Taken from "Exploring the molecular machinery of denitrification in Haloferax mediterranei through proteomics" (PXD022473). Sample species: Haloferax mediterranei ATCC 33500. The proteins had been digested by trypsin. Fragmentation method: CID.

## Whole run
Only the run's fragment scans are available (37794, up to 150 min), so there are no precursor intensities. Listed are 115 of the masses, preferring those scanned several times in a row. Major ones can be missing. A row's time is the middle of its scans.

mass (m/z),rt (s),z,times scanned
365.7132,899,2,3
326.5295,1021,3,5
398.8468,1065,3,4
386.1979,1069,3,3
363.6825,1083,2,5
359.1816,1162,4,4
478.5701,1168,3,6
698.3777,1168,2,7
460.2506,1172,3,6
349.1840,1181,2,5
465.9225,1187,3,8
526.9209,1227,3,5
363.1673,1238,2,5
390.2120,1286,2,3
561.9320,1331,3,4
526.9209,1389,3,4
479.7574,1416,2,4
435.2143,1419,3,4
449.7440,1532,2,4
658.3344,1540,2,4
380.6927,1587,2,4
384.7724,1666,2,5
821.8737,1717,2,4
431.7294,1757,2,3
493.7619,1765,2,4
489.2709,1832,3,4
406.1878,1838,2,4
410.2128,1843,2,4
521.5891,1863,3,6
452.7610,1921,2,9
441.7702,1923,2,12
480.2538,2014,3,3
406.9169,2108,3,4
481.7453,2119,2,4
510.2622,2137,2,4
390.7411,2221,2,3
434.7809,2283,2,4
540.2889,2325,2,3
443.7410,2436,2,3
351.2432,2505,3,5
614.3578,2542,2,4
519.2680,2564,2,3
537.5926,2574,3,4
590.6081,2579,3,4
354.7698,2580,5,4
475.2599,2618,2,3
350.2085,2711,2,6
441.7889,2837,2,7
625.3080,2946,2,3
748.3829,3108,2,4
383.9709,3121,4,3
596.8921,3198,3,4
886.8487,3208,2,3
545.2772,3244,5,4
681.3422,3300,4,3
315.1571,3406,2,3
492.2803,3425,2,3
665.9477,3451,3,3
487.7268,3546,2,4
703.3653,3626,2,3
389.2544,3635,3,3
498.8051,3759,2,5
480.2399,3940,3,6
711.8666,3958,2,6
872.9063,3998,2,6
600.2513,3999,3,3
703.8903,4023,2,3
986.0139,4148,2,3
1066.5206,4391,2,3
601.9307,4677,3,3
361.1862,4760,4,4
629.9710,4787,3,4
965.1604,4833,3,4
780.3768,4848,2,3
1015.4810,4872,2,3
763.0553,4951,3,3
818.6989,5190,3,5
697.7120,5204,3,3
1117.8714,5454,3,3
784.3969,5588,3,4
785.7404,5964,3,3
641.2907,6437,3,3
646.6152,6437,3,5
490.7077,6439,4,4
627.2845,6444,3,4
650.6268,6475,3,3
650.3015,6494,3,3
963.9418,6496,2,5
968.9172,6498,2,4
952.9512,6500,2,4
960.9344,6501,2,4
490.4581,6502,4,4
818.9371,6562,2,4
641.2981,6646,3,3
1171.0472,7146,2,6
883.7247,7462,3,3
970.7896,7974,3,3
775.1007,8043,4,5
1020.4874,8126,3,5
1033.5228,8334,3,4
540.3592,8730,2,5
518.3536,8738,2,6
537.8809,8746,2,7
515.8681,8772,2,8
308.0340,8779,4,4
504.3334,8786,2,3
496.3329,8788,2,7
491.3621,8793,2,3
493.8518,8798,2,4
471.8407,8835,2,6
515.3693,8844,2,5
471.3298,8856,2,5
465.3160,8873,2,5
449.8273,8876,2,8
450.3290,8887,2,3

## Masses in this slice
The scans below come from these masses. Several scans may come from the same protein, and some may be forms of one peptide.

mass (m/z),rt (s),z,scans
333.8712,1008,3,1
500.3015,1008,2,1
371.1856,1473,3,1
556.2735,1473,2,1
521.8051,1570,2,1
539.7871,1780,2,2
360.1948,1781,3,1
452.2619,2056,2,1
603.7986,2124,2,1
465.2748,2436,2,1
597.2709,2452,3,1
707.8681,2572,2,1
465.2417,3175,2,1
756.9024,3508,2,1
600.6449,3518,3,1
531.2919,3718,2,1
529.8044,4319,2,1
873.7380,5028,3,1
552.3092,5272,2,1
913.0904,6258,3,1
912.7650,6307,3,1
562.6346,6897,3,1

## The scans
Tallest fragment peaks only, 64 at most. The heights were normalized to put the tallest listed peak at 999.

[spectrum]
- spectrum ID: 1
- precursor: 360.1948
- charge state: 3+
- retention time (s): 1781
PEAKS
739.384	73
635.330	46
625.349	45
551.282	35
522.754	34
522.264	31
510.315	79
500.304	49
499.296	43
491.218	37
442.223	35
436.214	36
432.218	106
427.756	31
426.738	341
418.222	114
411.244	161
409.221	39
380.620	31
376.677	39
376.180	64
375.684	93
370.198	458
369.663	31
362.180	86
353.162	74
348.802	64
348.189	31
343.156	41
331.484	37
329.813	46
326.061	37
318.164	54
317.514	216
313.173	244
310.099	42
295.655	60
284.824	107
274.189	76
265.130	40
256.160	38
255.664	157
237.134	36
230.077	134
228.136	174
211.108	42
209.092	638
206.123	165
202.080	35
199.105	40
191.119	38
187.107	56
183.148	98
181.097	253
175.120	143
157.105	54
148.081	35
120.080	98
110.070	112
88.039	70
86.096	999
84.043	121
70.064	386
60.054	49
Assignment: EPLNDVHVR 99%
Protein: ABC transporter substrate-binding protein (BM92_18060, A0A059TYS0)
Peak assignments: P immonium (70.064), E-H2O immonium (84.043), L/I immonium (86.096), D immonium (88.039), H immonium (110.070), y1 (175.120), a2 (199.105), y3^2 (206.123), b2-H2O (209.092), LN internal (228.136), ND internal (230.077), VH internal (237.134), y4^2 (255.664), y2 (274.189), y5^2 (313.173), y6^2 (370.198), y3 (411.244), y7-NH3^2 (418.222), y7^2 (426.738), b4-H2O (436.214), y4 (510.315), y5 (625.349), y6 (739.384)

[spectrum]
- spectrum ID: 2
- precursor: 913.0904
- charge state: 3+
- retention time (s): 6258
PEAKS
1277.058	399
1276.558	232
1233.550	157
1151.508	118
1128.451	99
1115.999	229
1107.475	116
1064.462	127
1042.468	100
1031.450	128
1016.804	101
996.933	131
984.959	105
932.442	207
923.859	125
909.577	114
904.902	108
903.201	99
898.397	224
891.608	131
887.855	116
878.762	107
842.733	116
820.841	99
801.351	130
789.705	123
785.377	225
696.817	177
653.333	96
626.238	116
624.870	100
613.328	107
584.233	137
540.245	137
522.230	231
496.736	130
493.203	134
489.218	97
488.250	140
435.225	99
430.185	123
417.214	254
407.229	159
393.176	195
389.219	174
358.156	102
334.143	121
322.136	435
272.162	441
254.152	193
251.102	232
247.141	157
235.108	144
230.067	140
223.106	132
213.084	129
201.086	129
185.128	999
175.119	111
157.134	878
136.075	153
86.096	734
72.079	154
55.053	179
Assignment: AISYAFDYETALNDVMFGDSEHLK with an M+1 precursor 90%
Protein: ABC transporter substrate-binding protein (BM92_18060, A0A059TYS0)
Peak assignments: V immonium (72.079), L/I immonium (86.096), Y immonium (136.075), a2 (157.134), b2 (185.128), SY-CO internal (223.106), YA internal (235.108), SY internal (251.102), b3-H2O (254.152), b3 (272.162), SYA internal (322.136), a4 (407.229), b4-H2O (417.214), b4 (435.225), b5-H2O (488.250), y5 (613.328), b6 (653.333), y7 (785.377), y8 (932.442), y17^2 (984.959), y18^2 (1042.468), y19-NH3^2 (1107.475), y19^2 (1115.999), y20^2 (1151.508), y22^2 (1276.558), y22^2 iso1 (1277.058)

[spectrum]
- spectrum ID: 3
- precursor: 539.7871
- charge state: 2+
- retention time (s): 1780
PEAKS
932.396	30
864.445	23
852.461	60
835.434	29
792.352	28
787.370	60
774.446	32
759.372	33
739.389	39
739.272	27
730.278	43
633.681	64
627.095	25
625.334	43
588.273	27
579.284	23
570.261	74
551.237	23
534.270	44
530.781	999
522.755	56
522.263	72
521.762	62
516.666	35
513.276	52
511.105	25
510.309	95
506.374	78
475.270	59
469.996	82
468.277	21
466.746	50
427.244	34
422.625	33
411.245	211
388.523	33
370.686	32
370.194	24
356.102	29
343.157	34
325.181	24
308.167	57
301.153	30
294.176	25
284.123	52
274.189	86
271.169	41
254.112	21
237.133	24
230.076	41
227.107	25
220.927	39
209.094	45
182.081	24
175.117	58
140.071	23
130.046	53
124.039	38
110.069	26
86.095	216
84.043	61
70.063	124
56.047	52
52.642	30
The same neutral mass as scan 1, in a different charge state and at about the same time. The peaks in common include scan 1's y1, y2, y3, y4, y6 and y6^2.
Assignment: EPLNDVHVR 99%
Protein: ABC transporter substrate-binding protein (BM92_18060, A0A059TYS0)
Peak assignments: P immonium (70.063), L/I immonium (86.095), H immonium (110.069), y1 (175.117), b2-H2O (209.094), ND internal (230.076), VH internal (237.133), y2 (274.189), y6^2 (370.194), y3 (411.245), y8-NH3^2 (466.746), y8^2 (475.270), y4 (510.309), p-H2O^2 (530.781), b5-H2O (551.237), y5 (625.334), y6 (739.389), b7-H2O (787.370), y7-NH3 (835.434), y7 (852.461)

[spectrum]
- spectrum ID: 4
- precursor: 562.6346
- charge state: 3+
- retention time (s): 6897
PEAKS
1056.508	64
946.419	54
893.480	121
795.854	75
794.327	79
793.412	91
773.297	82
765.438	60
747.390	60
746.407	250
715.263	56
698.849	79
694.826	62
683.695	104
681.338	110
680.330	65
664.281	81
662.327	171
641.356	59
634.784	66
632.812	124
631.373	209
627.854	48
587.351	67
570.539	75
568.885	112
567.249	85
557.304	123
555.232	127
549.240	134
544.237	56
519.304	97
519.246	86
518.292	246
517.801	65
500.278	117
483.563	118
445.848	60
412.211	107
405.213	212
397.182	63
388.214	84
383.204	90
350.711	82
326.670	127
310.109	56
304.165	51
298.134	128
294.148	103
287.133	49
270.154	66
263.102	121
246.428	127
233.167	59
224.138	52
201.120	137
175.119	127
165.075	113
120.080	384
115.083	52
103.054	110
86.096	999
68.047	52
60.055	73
Assignment: DHGVGTLLFDLLTER 99%
Protein: Hydrolase (HFX_2616, I3R7T4)
Peak assignments: L/I immonium (86.096), F immonium (120.080), y1 (175.119), FD internal (263.102), y2-NH3 (287.133), y2 (304.165), b3 (310.109), b8-H2O^2 (388.214), y3 (405.213), y4-H2O (500.278), y4 (518.292), b10-H2O^2 (519.246), b6-H2O (549.240), b6 (567.249), y5 (631.373), b12^2 (641.356), b7-H2O (662.327), b7 (680.330), y6 (746.407), b14-H2O^2 (747.390), b8 (793.412), y7 (893.480)

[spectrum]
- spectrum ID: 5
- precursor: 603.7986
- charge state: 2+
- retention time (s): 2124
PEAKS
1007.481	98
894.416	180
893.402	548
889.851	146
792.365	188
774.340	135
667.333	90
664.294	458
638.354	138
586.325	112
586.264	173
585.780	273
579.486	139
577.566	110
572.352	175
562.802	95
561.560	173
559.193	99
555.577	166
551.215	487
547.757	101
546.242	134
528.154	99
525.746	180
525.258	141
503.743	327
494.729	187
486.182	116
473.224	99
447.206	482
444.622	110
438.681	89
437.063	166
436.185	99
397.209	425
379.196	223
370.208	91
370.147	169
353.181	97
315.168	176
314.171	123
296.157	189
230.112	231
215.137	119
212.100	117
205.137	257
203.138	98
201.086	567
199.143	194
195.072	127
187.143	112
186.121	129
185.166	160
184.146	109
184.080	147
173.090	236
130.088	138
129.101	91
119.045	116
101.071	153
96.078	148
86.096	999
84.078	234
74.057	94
Assignment: EALTQLDC[Carbamidomethyl]EK 90%
Protein: Hydrolase (HFX_2616, I3R7T4)
Peak assignments: L/I immonium (86.096), Q immonium (101.071), y1-H2O (129.101), y1-NH3 (130.088), a2 (173.090), LT-CO internal (187.143), b2 (201.086), LT internal (215.137), TQ internal (230.112), b3-H2O (296.157), b3 (314.171), b4-H2O (397.209), y3 (436.185), y7^2 (447.206), y8^2 (503.743), b5-H2O (525.258), y4 (551.215), b6-H2O (638.354), y5 (664.294), y6-H2O (774.340), y6 (792.365), y7 (893.402)

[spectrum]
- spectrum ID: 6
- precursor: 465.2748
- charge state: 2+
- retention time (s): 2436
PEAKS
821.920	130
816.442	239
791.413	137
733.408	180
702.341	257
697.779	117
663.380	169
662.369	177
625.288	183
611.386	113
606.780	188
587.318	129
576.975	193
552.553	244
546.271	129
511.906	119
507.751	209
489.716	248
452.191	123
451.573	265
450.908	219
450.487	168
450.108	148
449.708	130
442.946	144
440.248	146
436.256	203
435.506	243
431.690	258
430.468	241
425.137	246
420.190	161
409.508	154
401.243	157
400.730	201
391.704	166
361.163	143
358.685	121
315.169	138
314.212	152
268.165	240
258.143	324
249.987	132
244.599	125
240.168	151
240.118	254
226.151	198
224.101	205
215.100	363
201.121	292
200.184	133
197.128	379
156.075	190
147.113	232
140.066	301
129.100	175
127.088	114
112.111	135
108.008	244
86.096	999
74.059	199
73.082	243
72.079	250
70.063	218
Assignment: unassigned

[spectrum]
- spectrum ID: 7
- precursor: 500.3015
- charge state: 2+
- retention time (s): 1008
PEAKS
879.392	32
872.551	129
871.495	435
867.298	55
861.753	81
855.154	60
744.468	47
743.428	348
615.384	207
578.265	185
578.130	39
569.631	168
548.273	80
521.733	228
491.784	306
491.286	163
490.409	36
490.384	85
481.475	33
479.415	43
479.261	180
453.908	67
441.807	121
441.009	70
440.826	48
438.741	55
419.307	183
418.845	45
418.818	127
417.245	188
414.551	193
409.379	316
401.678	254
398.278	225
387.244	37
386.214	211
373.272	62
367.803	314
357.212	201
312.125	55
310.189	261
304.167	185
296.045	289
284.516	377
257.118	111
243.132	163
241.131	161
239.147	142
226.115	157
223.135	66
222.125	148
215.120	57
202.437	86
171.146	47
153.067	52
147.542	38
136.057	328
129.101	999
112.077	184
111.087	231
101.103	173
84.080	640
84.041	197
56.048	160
Assignment: KQQVVIER 98%
Protein: ABC transporter substrate-binding protein (BM92_18060, A0A059TYS0)
Peak assignments: K-NH3 immonium (84.080), b2-H2O (239.147), y2 (304.167), y3 (417.245), p-H2O^2 (491.286), p-NH3^2 (491.784), y5 (615.384), y6 (743.428), y7 (871.495)

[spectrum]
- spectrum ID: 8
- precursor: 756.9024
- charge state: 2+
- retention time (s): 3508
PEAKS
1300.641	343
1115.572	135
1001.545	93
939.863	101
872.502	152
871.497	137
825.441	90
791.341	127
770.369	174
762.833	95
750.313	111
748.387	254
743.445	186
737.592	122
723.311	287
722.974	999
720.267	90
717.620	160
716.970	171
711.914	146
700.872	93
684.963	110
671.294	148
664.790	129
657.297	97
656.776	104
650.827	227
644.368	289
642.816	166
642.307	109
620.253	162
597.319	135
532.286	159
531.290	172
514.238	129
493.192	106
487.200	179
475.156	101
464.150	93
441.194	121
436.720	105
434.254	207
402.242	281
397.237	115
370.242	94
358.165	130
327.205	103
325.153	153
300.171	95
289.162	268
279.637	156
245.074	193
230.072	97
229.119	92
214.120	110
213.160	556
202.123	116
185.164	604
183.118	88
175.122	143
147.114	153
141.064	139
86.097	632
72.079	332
Assignment: IVGGADEQVLELNR 99%
Protein: Hydrolase (HFX_2616, I3R7T4)
Peak assignments: V immonium (72.079), L/I immonium (86.097), a2 (185.164), b2 (213.160), VGG internal (214.120), y2 (289.162), b4 (327.205), y3 (402.242), y4 (531.290), b7 (642.307), y5 (644.368), y12^2 (650.827), y6 (743.445), p-NH3^2 (748.387), b8 (770.369), y7 (871.497), y7 iso1 (872.502), y9 (1115.572), y12 (1300.641)

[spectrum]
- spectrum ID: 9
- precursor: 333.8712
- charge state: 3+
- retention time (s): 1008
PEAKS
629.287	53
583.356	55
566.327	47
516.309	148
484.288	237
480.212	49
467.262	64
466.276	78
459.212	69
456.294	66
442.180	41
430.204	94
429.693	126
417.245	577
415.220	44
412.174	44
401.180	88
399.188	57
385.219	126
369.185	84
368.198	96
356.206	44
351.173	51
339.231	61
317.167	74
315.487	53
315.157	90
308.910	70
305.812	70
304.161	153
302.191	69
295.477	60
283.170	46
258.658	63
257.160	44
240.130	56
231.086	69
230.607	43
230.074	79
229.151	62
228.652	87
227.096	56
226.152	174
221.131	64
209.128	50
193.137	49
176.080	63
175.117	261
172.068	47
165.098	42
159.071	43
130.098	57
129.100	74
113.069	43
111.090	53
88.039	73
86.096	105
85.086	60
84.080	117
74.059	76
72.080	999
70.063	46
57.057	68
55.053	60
Assignment: KQQVVIER 99%
Protein: ABC transporter substrate-binding protein (BM92_18060, A0A059TYS0)
Peak assignments: V immonium (72.080), K-NH3 immonium (84.080), L/I immonium (86.096), y1 (175.117), y3^2 (209.128), b2 (257.160), y4^2 (258.658), y2 (304.161), b3 (385.219), y3 (417.245), a4 (456.294), b4-H2O (466.276), b4-NH3 (467.262), b4 (484.288), y4 (516.309), b5-NH3 (566.327), b5 (583.356)

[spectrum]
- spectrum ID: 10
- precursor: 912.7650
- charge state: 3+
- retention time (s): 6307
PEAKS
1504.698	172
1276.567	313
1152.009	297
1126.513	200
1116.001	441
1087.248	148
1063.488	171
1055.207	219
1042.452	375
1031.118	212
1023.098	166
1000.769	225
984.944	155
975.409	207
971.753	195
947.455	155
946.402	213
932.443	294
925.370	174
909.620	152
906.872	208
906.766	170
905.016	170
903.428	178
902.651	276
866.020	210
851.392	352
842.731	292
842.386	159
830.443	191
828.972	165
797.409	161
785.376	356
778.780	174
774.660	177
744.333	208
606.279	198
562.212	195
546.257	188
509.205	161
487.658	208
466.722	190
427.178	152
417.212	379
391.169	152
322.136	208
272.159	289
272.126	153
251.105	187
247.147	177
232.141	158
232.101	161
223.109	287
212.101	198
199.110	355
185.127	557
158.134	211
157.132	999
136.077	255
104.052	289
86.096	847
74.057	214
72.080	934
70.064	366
Assignment: AISYAFDYETALNDVMFGDSEHLK 90%
Protein: ABC transporter substrate-binding protein (BM92_18060, A0A059TYS0)
Peak assignments: V immonium (72.080), L/I immonium (86.096), M immonium (104.052), Y immonium (136.077), a2 (157.132), a2 iso1 (158.134), b2 (185.127), b3 (272.159), SYA internal (322.136), b4-H2O (417.212), y8^2 (466.722), y13-NH3^2 (744.333), y7 (785.376), y16^2 (903.428), p-H2O^3 (906.766), y8 (932.443), y17^2 (984.944), y18^2 (1042.452), y9 (1063.488), y19^2 (1116.001), y22^2 (1276.567), y13 (1504.698)

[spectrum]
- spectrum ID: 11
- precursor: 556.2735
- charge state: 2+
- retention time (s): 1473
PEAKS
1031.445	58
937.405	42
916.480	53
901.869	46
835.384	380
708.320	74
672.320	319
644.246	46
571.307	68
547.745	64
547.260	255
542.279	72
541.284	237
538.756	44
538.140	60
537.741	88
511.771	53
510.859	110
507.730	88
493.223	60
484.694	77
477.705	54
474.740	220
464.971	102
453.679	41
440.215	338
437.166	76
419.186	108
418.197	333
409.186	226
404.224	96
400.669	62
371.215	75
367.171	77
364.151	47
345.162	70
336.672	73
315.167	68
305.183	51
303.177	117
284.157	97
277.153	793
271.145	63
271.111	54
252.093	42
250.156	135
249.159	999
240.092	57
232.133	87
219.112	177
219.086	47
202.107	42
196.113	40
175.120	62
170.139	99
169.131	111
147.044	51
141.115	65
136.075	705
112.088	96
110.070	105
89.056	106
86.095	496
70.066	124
Assignment: YIYMHTQR 99%
Protein: ABC transporter substrate-binding protein (BM92_18060, A0A059TYS0)
Peak assignments: L/I immonium (86.095), H immonium (110.070), R-NH3 immonium (112.088), Y immonium (136.075), y1 (175.120), a2 (249.159), y4^2 (271.145), b2 (277.153), y2 (303.177), y5^2 (336.672), HTQ internal (367.171), y3 (404.224), y6-H2O^2 (409.186), y6^2 (418.197), b3 (440.215), y7^2 (474.740), y4 (541.284), p-H2O^2 (547.260), y5 (672.320), b5 (708.320), y6 (835.384), b7 (937.405)

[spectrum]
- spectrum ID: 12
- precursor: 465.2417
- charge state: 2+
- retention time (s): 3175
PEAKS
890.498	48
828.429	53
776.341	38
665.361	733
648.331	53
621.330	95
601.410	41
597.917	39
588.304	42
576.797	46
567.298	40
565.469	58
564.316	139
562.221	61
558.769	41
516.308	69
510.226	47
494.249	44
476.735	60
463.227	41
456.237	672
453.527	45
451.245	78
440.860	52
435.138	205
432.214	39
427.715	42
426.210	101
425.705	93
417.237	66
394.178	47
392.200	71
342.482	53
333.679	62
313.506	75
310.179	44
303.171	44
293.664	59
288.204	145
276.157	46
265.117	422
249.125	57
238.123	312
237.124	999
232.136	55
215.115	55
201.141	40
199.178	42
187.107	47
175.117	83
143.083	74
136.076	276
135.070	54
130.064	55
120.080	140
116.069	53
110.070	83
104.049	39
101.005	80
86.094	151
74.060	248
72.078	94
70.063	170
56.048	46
Assignment: TYTFELR 95%
Protein: ABC transporter substrate-binding protein (BM92_18060, A0A059TYS0)
Peak assignments: a1 (74.060), L/I immonium (86.094), F immonium (120.080), Y immonium (136.076), y1 (175.117), a2 (237.124), TF internal (249.125), b2 (265.117), y2 (288.204), p-H2O^2 (456.237), y4 (564.316), y5-NH3 (648.331), y5 (665.361), y6 (828.429)

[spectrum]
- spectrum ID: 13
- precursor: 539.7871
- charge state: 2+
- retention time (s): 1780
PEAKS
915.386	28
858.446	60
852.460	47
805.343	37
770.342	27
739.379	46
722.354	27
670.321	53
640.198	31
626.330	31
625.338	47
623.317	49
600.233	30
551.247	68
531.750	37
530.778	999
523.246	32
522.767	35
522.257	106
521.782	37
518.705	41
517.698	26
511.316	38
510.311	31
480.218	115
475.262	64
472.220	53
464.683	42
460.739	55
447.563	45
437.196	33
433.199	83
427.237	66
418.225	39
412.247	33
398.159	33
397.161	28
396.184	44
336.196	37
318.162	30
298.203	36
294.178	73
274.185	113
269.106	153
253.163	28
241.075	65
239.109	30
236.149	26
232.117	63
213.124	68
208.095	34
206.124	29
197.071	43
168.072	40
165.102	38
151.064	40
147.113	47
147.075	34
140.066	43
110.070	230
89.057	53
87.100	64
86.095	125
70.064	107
The same precursor as scan 3 and at about the same time. Recurring here: that scan's y2, y4, y5, y6, y7 and y8^2.
Assignment: EPLNDVHVR 99%
Protein: ABC transporter substrate-binding protein (BM92_18060, A0A059TYS0)
Peak assignments: P immonium (70.064), L/I immonium (86.095), H immonium (110.070), y2 (274.185), y7-NH3^2 (418.225), b4-NH3 (437.196), y8^2 (475.262), y4 (510.311), p-H2O^2 (530.778), b5-H2O (551.247), y5 (625.338), y6-NH3 (722.354), y6 (739.379), y7 (852.460)

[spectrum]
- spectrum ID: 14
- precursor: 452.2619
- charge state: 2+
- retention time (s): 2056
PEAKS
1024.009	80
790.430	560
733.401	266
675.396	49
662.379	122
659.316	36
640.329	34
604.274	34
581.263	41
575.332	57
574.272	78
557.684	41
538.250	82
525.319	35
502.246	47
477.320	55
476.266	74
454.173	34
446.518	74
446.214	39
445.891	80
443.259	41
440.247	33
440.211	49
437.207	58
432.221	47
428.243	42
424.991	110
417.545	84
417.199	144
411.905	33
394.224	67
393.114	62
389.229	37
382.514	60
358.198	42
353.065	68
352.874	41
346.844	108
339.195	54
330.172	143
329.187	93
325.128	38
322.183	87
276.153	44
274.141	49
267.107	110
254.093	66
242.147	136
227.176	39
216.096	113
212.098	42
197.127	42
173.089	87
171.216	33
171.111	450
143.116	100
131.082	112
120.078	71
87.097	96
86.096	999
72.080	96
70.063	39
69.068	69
Assignment: LGASVSIEK 99%
Protein: ABC transporter substrate-binding protein (BM92_18060, A0A059TYS0)
Peak assignments: V immonium (72.080), L/I immonium (86.096), a2 (143.116), b2 (171.111), GAS internal (216.096), b3 (242.147), y2 (276.153), y7-H2O^2 (358.198), y3 (389.229), b5 (428.243), p-H2O^2 (443.259), y4 (476.266), y5 (575.332), y6 (662.379), y7 (733.401), y8 (790.430)

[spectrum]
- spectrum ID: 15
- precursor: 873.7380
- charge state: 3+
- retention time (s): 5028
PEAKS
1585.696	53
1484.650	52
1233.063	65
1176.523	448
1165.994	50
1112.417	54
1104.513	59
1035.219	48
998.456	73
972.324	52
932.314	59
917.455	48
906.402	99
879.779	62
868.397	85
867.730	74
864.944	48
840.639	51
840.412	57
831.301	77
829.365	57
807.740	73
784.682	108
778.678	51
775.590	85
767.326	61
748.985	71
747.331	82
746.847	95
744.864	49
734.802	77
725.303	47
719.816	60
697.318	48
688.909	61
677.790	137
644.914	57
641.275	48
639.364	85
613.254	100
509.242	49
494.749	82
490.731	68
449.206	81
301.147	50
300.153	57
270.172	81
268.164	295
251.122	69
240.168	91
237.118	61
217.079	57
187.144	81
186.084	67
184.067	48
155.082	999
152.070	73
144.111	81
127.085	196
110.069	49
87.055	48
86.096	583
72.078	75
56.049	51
Assignment: GPLPGAMWSHTEDLETYETDLEK 90%
Protein: ABC transporter substrate-binding protein (BM92_18060, A0A059TYS0)
Peak assignments: L/I immonium (86.096), H immonium (110.069), a2 (127.085), b2 (155.082), TD internal (217.079), a3 (240.168), b3 (268.164), y7^2 (449.206), y8-H2O^2 (490.731), b14^2 (746.847), y20^3 (784.682), p-H2O^3 (867.730), y8 (998.456), y20^2 (1176.523), y21^2 (1233.063), y12 (1484.650), y13 (1585.696)

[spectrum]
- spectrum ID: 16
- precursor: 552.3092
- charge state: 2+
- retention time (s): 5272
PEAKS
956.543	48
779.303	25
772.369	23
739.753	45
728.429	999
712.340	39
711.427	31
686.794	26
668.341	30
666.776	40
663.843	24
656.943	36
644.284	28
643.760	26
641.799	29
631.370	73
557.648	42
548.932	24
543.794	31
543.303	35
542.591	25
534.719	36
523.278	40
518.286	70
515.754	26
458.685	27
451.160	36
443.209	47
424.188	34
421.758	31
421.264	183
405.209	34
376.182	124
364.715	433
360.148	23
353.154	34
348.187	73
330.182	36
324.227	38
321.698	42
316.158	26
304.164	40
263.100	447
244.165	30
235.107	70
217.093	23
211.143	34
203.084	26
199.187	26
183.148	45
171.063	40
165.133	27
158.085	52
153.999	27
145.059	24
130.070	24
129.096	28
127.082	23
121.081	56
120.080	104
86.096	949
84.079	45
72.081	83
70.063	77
Assignment: FDIPLLTER 99%
Protein: Hydrolase (HFX_2616, I3R7T4)
Peak assignments: P immonium (70.063), L/I immonium (86.096), F immonium (120.080), IP-CO internal (183.148), IP internal (211.143), a2 (235.107), b2 (263.100), y2 (304.164), IPL internal (324.227), a3 (348.187), y6^2 (364.715), b3 (376.182), y3 (405.209), y7^2 (421.264), y4 (518.286), p-H2O^2 (543.303), p-NH3^2 (543.794), y5 (631.370), y6 (728.429), y8 (956.543)

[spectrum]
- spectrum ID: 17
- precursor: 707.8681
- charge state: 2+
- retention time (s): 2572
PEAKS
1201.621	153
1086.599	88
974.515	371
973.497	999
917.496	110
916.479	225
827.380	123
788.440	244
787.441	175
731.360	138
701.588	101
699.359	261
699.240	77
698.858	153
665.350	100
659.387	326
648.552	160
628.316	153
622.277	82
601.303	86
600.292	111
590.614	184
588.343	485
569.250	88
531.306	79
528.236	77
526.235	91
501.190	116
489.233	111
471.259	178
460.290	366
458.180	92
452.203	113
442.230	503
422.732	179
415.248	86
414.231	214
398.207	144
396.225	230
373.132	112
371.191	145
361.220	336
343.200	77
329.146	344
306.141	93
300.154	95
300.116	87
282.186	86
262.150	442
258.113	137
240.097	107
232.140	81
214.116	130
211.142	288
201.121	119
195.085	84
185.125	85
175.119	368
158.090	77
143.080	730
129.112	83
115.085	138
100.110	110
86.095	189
Assignment: AAADLGEQAGAVVSR 99%
Protein: Hydrolase (HFX_2616, I3R7T4)
Peak assignments: L/I immonium (86.095), a2 (115.085), R immonium (129.112), b2 (143.080), y1-NH3 (158.090), y1 (175.119), b3 (214.116), y2 (262.150), ADL internal (300.154), b4 (329.146), y3 (361.220), AADL internal (371.191), a5 (414.231), b5 (442.230), y4 (460.290), y6 (588.343), y12^2 (601.303), y13-NH3^2 (628.316), y7 (659.387), p-H2O^2 (698.858), p-NH3^2 (699.359), y8 (787.441), b9 (827.380), y9 (916.479), y10 (973.497), y11 (1086.599), y12 (1201.621)

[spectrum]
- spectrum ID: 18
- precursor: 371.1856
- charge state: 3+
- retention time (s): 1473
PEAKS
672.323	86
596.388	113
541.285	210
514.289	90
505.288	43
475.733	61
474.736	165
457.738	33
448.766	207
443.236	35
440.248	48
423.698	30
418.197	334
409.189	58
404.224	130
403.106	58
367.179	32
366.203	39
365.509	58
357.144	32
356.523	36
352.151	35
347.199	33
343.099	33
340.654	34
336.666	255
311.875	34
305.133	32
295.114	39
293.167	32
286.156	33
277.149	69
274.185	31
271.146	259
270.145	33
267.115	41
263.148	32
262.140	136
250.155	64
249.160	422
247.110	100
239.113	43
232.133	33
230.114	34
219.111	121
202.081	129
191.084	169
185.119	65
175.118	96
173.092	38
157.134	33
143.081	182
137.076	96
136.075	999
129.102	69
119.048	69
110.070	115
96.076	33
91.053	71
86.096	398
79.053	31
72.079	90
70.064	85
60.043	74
The same neutral mass as scan 11, in a different charge state and at about the same time. Shared peaks include that scan's y1, y3, y4, y4^2, y5, y5^2, y6^2 and y7^2.
Assignment: YIYMHTQR 99%
Protein: ABC transporter substrate-binding protein (BM92_18060, A0A059TYS0)
Peak assignments: L/I immonium (86.096), H immonium (110.070), Y immonium (136.075), y1 (175.118), TQ internal (230.114), HT internal (239.113), a2 (249.160), y4-H2O^2 (262.140), y4^2 (271.146), b2 (277.149), y5^2 (336.666), p-NH3^3 (365.509), y3 (404.224), y6-H2O^2 (409.189), y6^2 (418.197), y7^2 (474.736), y4 (541.285), y5 (672.323)

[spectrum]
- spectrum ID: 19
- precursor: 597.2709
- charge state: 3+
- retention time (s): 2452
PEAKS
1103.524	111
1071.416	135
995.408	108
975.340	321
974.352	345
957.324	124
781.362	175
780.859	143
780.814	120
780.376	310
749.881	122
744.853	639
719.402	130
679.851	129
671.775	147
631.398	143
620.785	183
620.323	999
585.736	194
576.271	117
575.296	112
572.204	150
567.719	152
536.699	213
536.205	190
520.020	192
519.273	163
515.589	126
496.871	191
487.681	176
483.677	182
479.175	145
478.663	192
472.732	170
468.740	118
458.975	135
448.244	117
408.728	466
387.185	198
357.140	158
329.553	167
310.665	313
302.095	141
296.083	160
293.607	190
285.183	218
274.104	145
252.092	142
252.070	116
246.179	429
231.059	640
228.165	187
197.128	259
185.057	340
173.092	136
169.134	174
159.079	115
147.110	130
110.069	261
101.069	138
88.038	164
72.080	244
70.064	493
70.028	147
Assignment: DDATFHN[Deamidated]GDPVTASDVK 95%
Protein: ABC transporter substrate-binding protein (BM92_18060, A0A059TYS0)
Peak assignments: P immonium (70.064), V immonium (72.080), a1 (88.038), H immonium (110.069), y1 (147.110), PV-CO internal (169.134), AT internal (173.092), PV internal (197.128), b2 (231.059), y2 (246.179), a3 (274.104), b3 (302.095), y6^2 (310.665), y8^2 (408.728), y4 (448.244), b9^2 (487.681), y5 (519.273), b10^2 (536.205), b11^2 (585.736), y6 (620.323), y12^2 (620.785), b13^2 (671.775), y7 (719.402), y14^2 (744.853), y15^2 (780.376), b9-NH3 (957.324), b9 (974.352), b10 (1071.416), y11 (1103.524)

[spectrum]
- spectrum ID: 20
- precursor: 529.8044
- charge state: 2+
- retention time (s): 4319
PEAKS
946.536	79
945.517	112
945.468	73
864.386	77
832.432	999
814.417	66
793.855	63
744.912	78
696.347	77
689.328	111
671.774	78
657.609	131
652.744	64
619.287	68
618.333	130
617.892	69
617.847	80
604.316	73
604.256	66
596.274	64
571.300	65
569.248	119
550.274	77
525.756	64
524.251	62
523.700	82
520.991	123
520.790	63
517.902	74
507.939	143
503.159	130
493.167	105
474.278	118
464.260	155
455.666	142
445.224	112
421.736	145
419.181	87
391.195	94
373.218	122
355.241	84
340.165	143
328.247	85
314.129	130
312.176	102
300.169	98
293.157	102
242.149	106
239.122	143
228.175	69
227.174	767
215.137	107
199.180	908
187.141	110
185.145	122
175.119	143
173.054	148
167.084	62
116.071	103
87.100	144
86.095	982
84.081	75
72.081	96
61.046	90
Assignment: LLGATEWLR 95%
Protein: Hydrolase (HFX_2616, I3R7T4)
Peak assignments: L/I immonium (86.095), y1 (175.119), a2 (199.180), b2 (227.174), LGA internal (242.149), y4-H2O^2 (293.157), WL internal (300.169), b4 (355.241), y8-H2O^2 (464.260), y3 (474.278), p-H2O^2 (520.790), y7-H2O (814.417), y7 (832.432), y8 (945.517)

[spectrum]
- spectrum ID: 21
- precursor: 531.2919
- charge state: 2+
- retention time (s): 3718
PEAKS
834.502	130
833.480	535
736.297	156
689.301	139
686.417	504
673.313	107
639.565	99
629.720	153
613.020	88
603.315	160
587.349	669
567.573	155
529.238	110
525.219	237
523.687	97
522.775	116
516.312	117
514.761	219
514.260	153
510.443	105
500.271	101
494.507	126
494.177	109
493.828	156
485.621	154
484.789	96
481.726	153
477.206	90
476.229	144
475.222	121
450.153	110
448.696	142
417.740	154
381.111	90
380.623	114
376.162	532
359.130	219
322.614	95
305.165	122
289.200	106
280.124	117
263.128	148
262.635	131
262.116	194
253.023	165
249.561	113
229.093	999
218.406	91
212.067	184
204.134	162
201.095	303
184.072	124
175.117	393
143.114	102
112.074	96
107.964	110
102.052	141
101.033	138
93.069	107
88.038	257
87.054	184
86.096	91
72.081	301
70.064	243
Assignment: NNFVAEVIR 99%
Protein: Hydrolase (HFX_2616, I3R7T4)
Peak assignments: V immonium (72.081), L/I immonium (86.096), a1 (87.054), y1 (175.117), a2 (201.095), b2-NH3 (212.067), b2 (229.093), NF internal (262.116), b3-NH3 (359.130), b3 (376.162), b4 (475.222), y4 (516.312), p-NH3^2 (522.775), b5-NH3 (529.238), y5 (587.349), y6 (686.417), y7 (833.480)

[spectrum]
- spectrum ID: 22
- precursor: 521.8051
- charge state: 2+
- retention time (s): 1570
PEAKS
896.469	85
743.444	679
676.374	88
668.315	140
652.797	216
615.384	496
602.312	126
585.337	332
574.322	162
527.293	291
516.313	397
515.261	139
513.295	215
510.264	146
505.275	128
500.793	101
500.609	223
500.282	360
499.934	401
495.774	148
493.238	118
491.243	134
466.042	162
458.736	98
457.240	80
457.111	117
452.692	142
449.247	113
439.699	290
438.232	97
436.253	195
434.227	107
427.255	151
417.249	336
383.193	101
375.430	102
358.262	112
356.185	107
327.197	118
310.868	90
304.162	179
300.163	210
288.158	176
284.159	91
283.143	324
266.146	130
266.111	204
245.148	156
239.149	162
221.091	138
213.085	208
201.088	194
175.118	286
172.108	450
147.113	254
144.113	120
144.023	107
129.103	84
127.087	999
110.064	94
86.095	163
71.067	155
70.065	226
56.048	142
Relative to scan 9, the neutral mass is about 43.00 Da heavier. Recurring here: scan 9's y1, y2, y3 and y4. Shifted by that mass: scan 9's b2 to 300.163, b4 to 527.293.
Assignment: K[Carbamyl]QQVVIER 70%; else [Carbamyl]-KQQVVIER 15%
The fragments leave the site open.
Protein: ABC transporter substrate-binding protein (BM92_18060, A0A059TYS0)
Peak assignments (top candidate): L/I immonium (86.095), a1 (144.113), y1 (175.118), b2-NH3 (283.143), b2 (300.163), y2 (304.162), y3 (417.249), y7^2 (436.253), b4-NH3 (510.264), p-NH3^2 (513.295), y4 (516.313), b4 (527.293), y5 (615.384), y6 (743.444)

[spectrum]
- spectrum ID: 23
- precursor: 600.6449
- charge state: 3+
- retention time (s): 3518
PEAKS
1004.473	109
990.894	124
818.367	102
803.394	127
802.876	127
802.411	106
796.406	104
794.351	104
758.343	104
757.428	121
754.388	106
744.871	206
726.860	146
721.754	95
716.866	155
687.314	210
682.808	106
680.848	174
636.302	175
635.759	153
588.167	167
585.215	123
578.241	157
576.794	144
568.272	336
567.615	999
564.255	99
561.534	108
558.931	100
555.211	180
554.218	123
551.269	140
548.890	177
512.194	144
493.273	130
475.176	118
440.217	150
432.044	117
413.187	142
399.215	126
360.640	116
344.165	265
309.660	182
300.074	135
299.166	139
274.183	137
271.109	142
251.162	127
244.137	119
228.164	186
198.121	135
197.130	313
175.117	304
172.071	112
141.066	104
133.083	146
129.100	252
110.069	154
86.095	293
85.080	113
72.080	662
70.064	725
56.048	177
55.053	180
Assignment: VPDGASGLVVFAHGSGSSR 90%
Protein: Hydrolase (HFX_2616, I3R7T4)
Peak assignments: P immonium (70.064), V immonium (72.080), L/I immonium (86.095), H immonium (110.069), y1 (175.117), b2 (197.130), y2-H2O (244.137), y7^2 (344.165), FAHG internal (413.187), b5 (440.217), y18^3 (567.615), y14^2 (680.848), y7 (687.314), y16^2 (744.871), y8 (758.343), b9 (796.406), y10 (1004.473)

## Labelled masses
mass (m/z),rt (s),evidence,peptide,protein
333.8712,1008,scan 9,KQQVVIER,ABC transporter substrate-binding protein (A0A059TYS0)
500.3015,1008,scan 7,KQQVVIER,ABC transporter substrate-binding protein (A0A059TYS0)
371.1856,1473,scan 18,YIYMHTQR,ABC transporter substrate-binding protein (A0A059TYS0)
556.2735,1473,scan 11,YIYMHTQR,ABC transporter substrate-binding protein (A0A059TYS0)
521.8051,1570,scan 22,K[Carbamyl]QQVVIER (site uncertain),ABC transporter substrate-binding protein (A0A059TYS0)
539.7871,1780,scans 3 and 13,EPLNDVHVR,ABC transporter substrate-binding protein (A0A059TYS0)
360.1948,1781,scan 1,EPLNDVHVR,ABC transporter substrate-binding protein (A0A059TYS0)
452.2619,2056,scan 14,LGASVSIEK,ABC transporter substrate-binding protein (A0A059TYS0)
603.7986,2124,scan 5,EALTQLDC[Carbamidomethyl]EK,Hydrolase (I3R7T4)
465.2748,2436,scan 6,no label,-
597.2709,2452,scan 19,DDATFHN[Deamidated]GDPVTASDVK,ABC transporter substrate-binding protein (A0A059TYS0)
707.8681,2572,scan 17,AAADLGEQAGAVVSR,Hydrolase (I3R7T4)
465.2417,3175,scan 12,TYTFELR,ABC transporter substrate-binding protein (A0A059TYS0)
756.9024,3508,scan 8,IVGGADEQVLELNR,Hydrolase (I3R7T4)
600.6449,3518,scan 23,VPDGASGLVVFAHGSGSSR,Hydrolase (I3R7T4)
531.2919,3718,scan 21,NNFVAEVIR,Hydrolase (I3R7T4)
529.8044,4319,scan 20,LLGATEWLR,Hydrolase (I3R7T4)
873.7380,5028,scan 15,GPLPGAMWSHTEDLETYETDLEK,ABC transporter substrate-binding protein (A0A059TYS0)
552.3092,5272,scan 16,FDIPLLTER,Hydrolase (I3R7T4)
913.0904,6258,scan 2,AISYAFDYETALNDVMFGDSEHLK with an M+1 precursor,ABC transporter substrate-binding protein (A0A059TYS0)
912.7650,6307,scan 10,AISYAFDYETALNDVMFGDSEHLK,ABC transporter substrate-binding protein (A0A059TYS0)
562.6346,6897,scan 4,DHGVGTLLFDLLTER,Hydrolase (I3R7T4)

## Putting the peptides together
- Scans 1, 2, 3, 7, 9, 10, 11, 12, 13, 14, 15, 18, 19 and 22: 8 peptides of ABC transporter substrate-binding protein (BM92_18060, A0A059TYS0). These scans cover residues 125-148, 247-254, 322-338, 340-386 and 428-436 of its 564 residues.
- Scans 4, 5, 8, 16, 17, 20, 21 and 23: 8 peptides of Hydrolase (HFX_2616, I3R7T4). These scans cover residues 24-42, 47-70, 79-96, 121-135 and 156-179 of its 213 residues.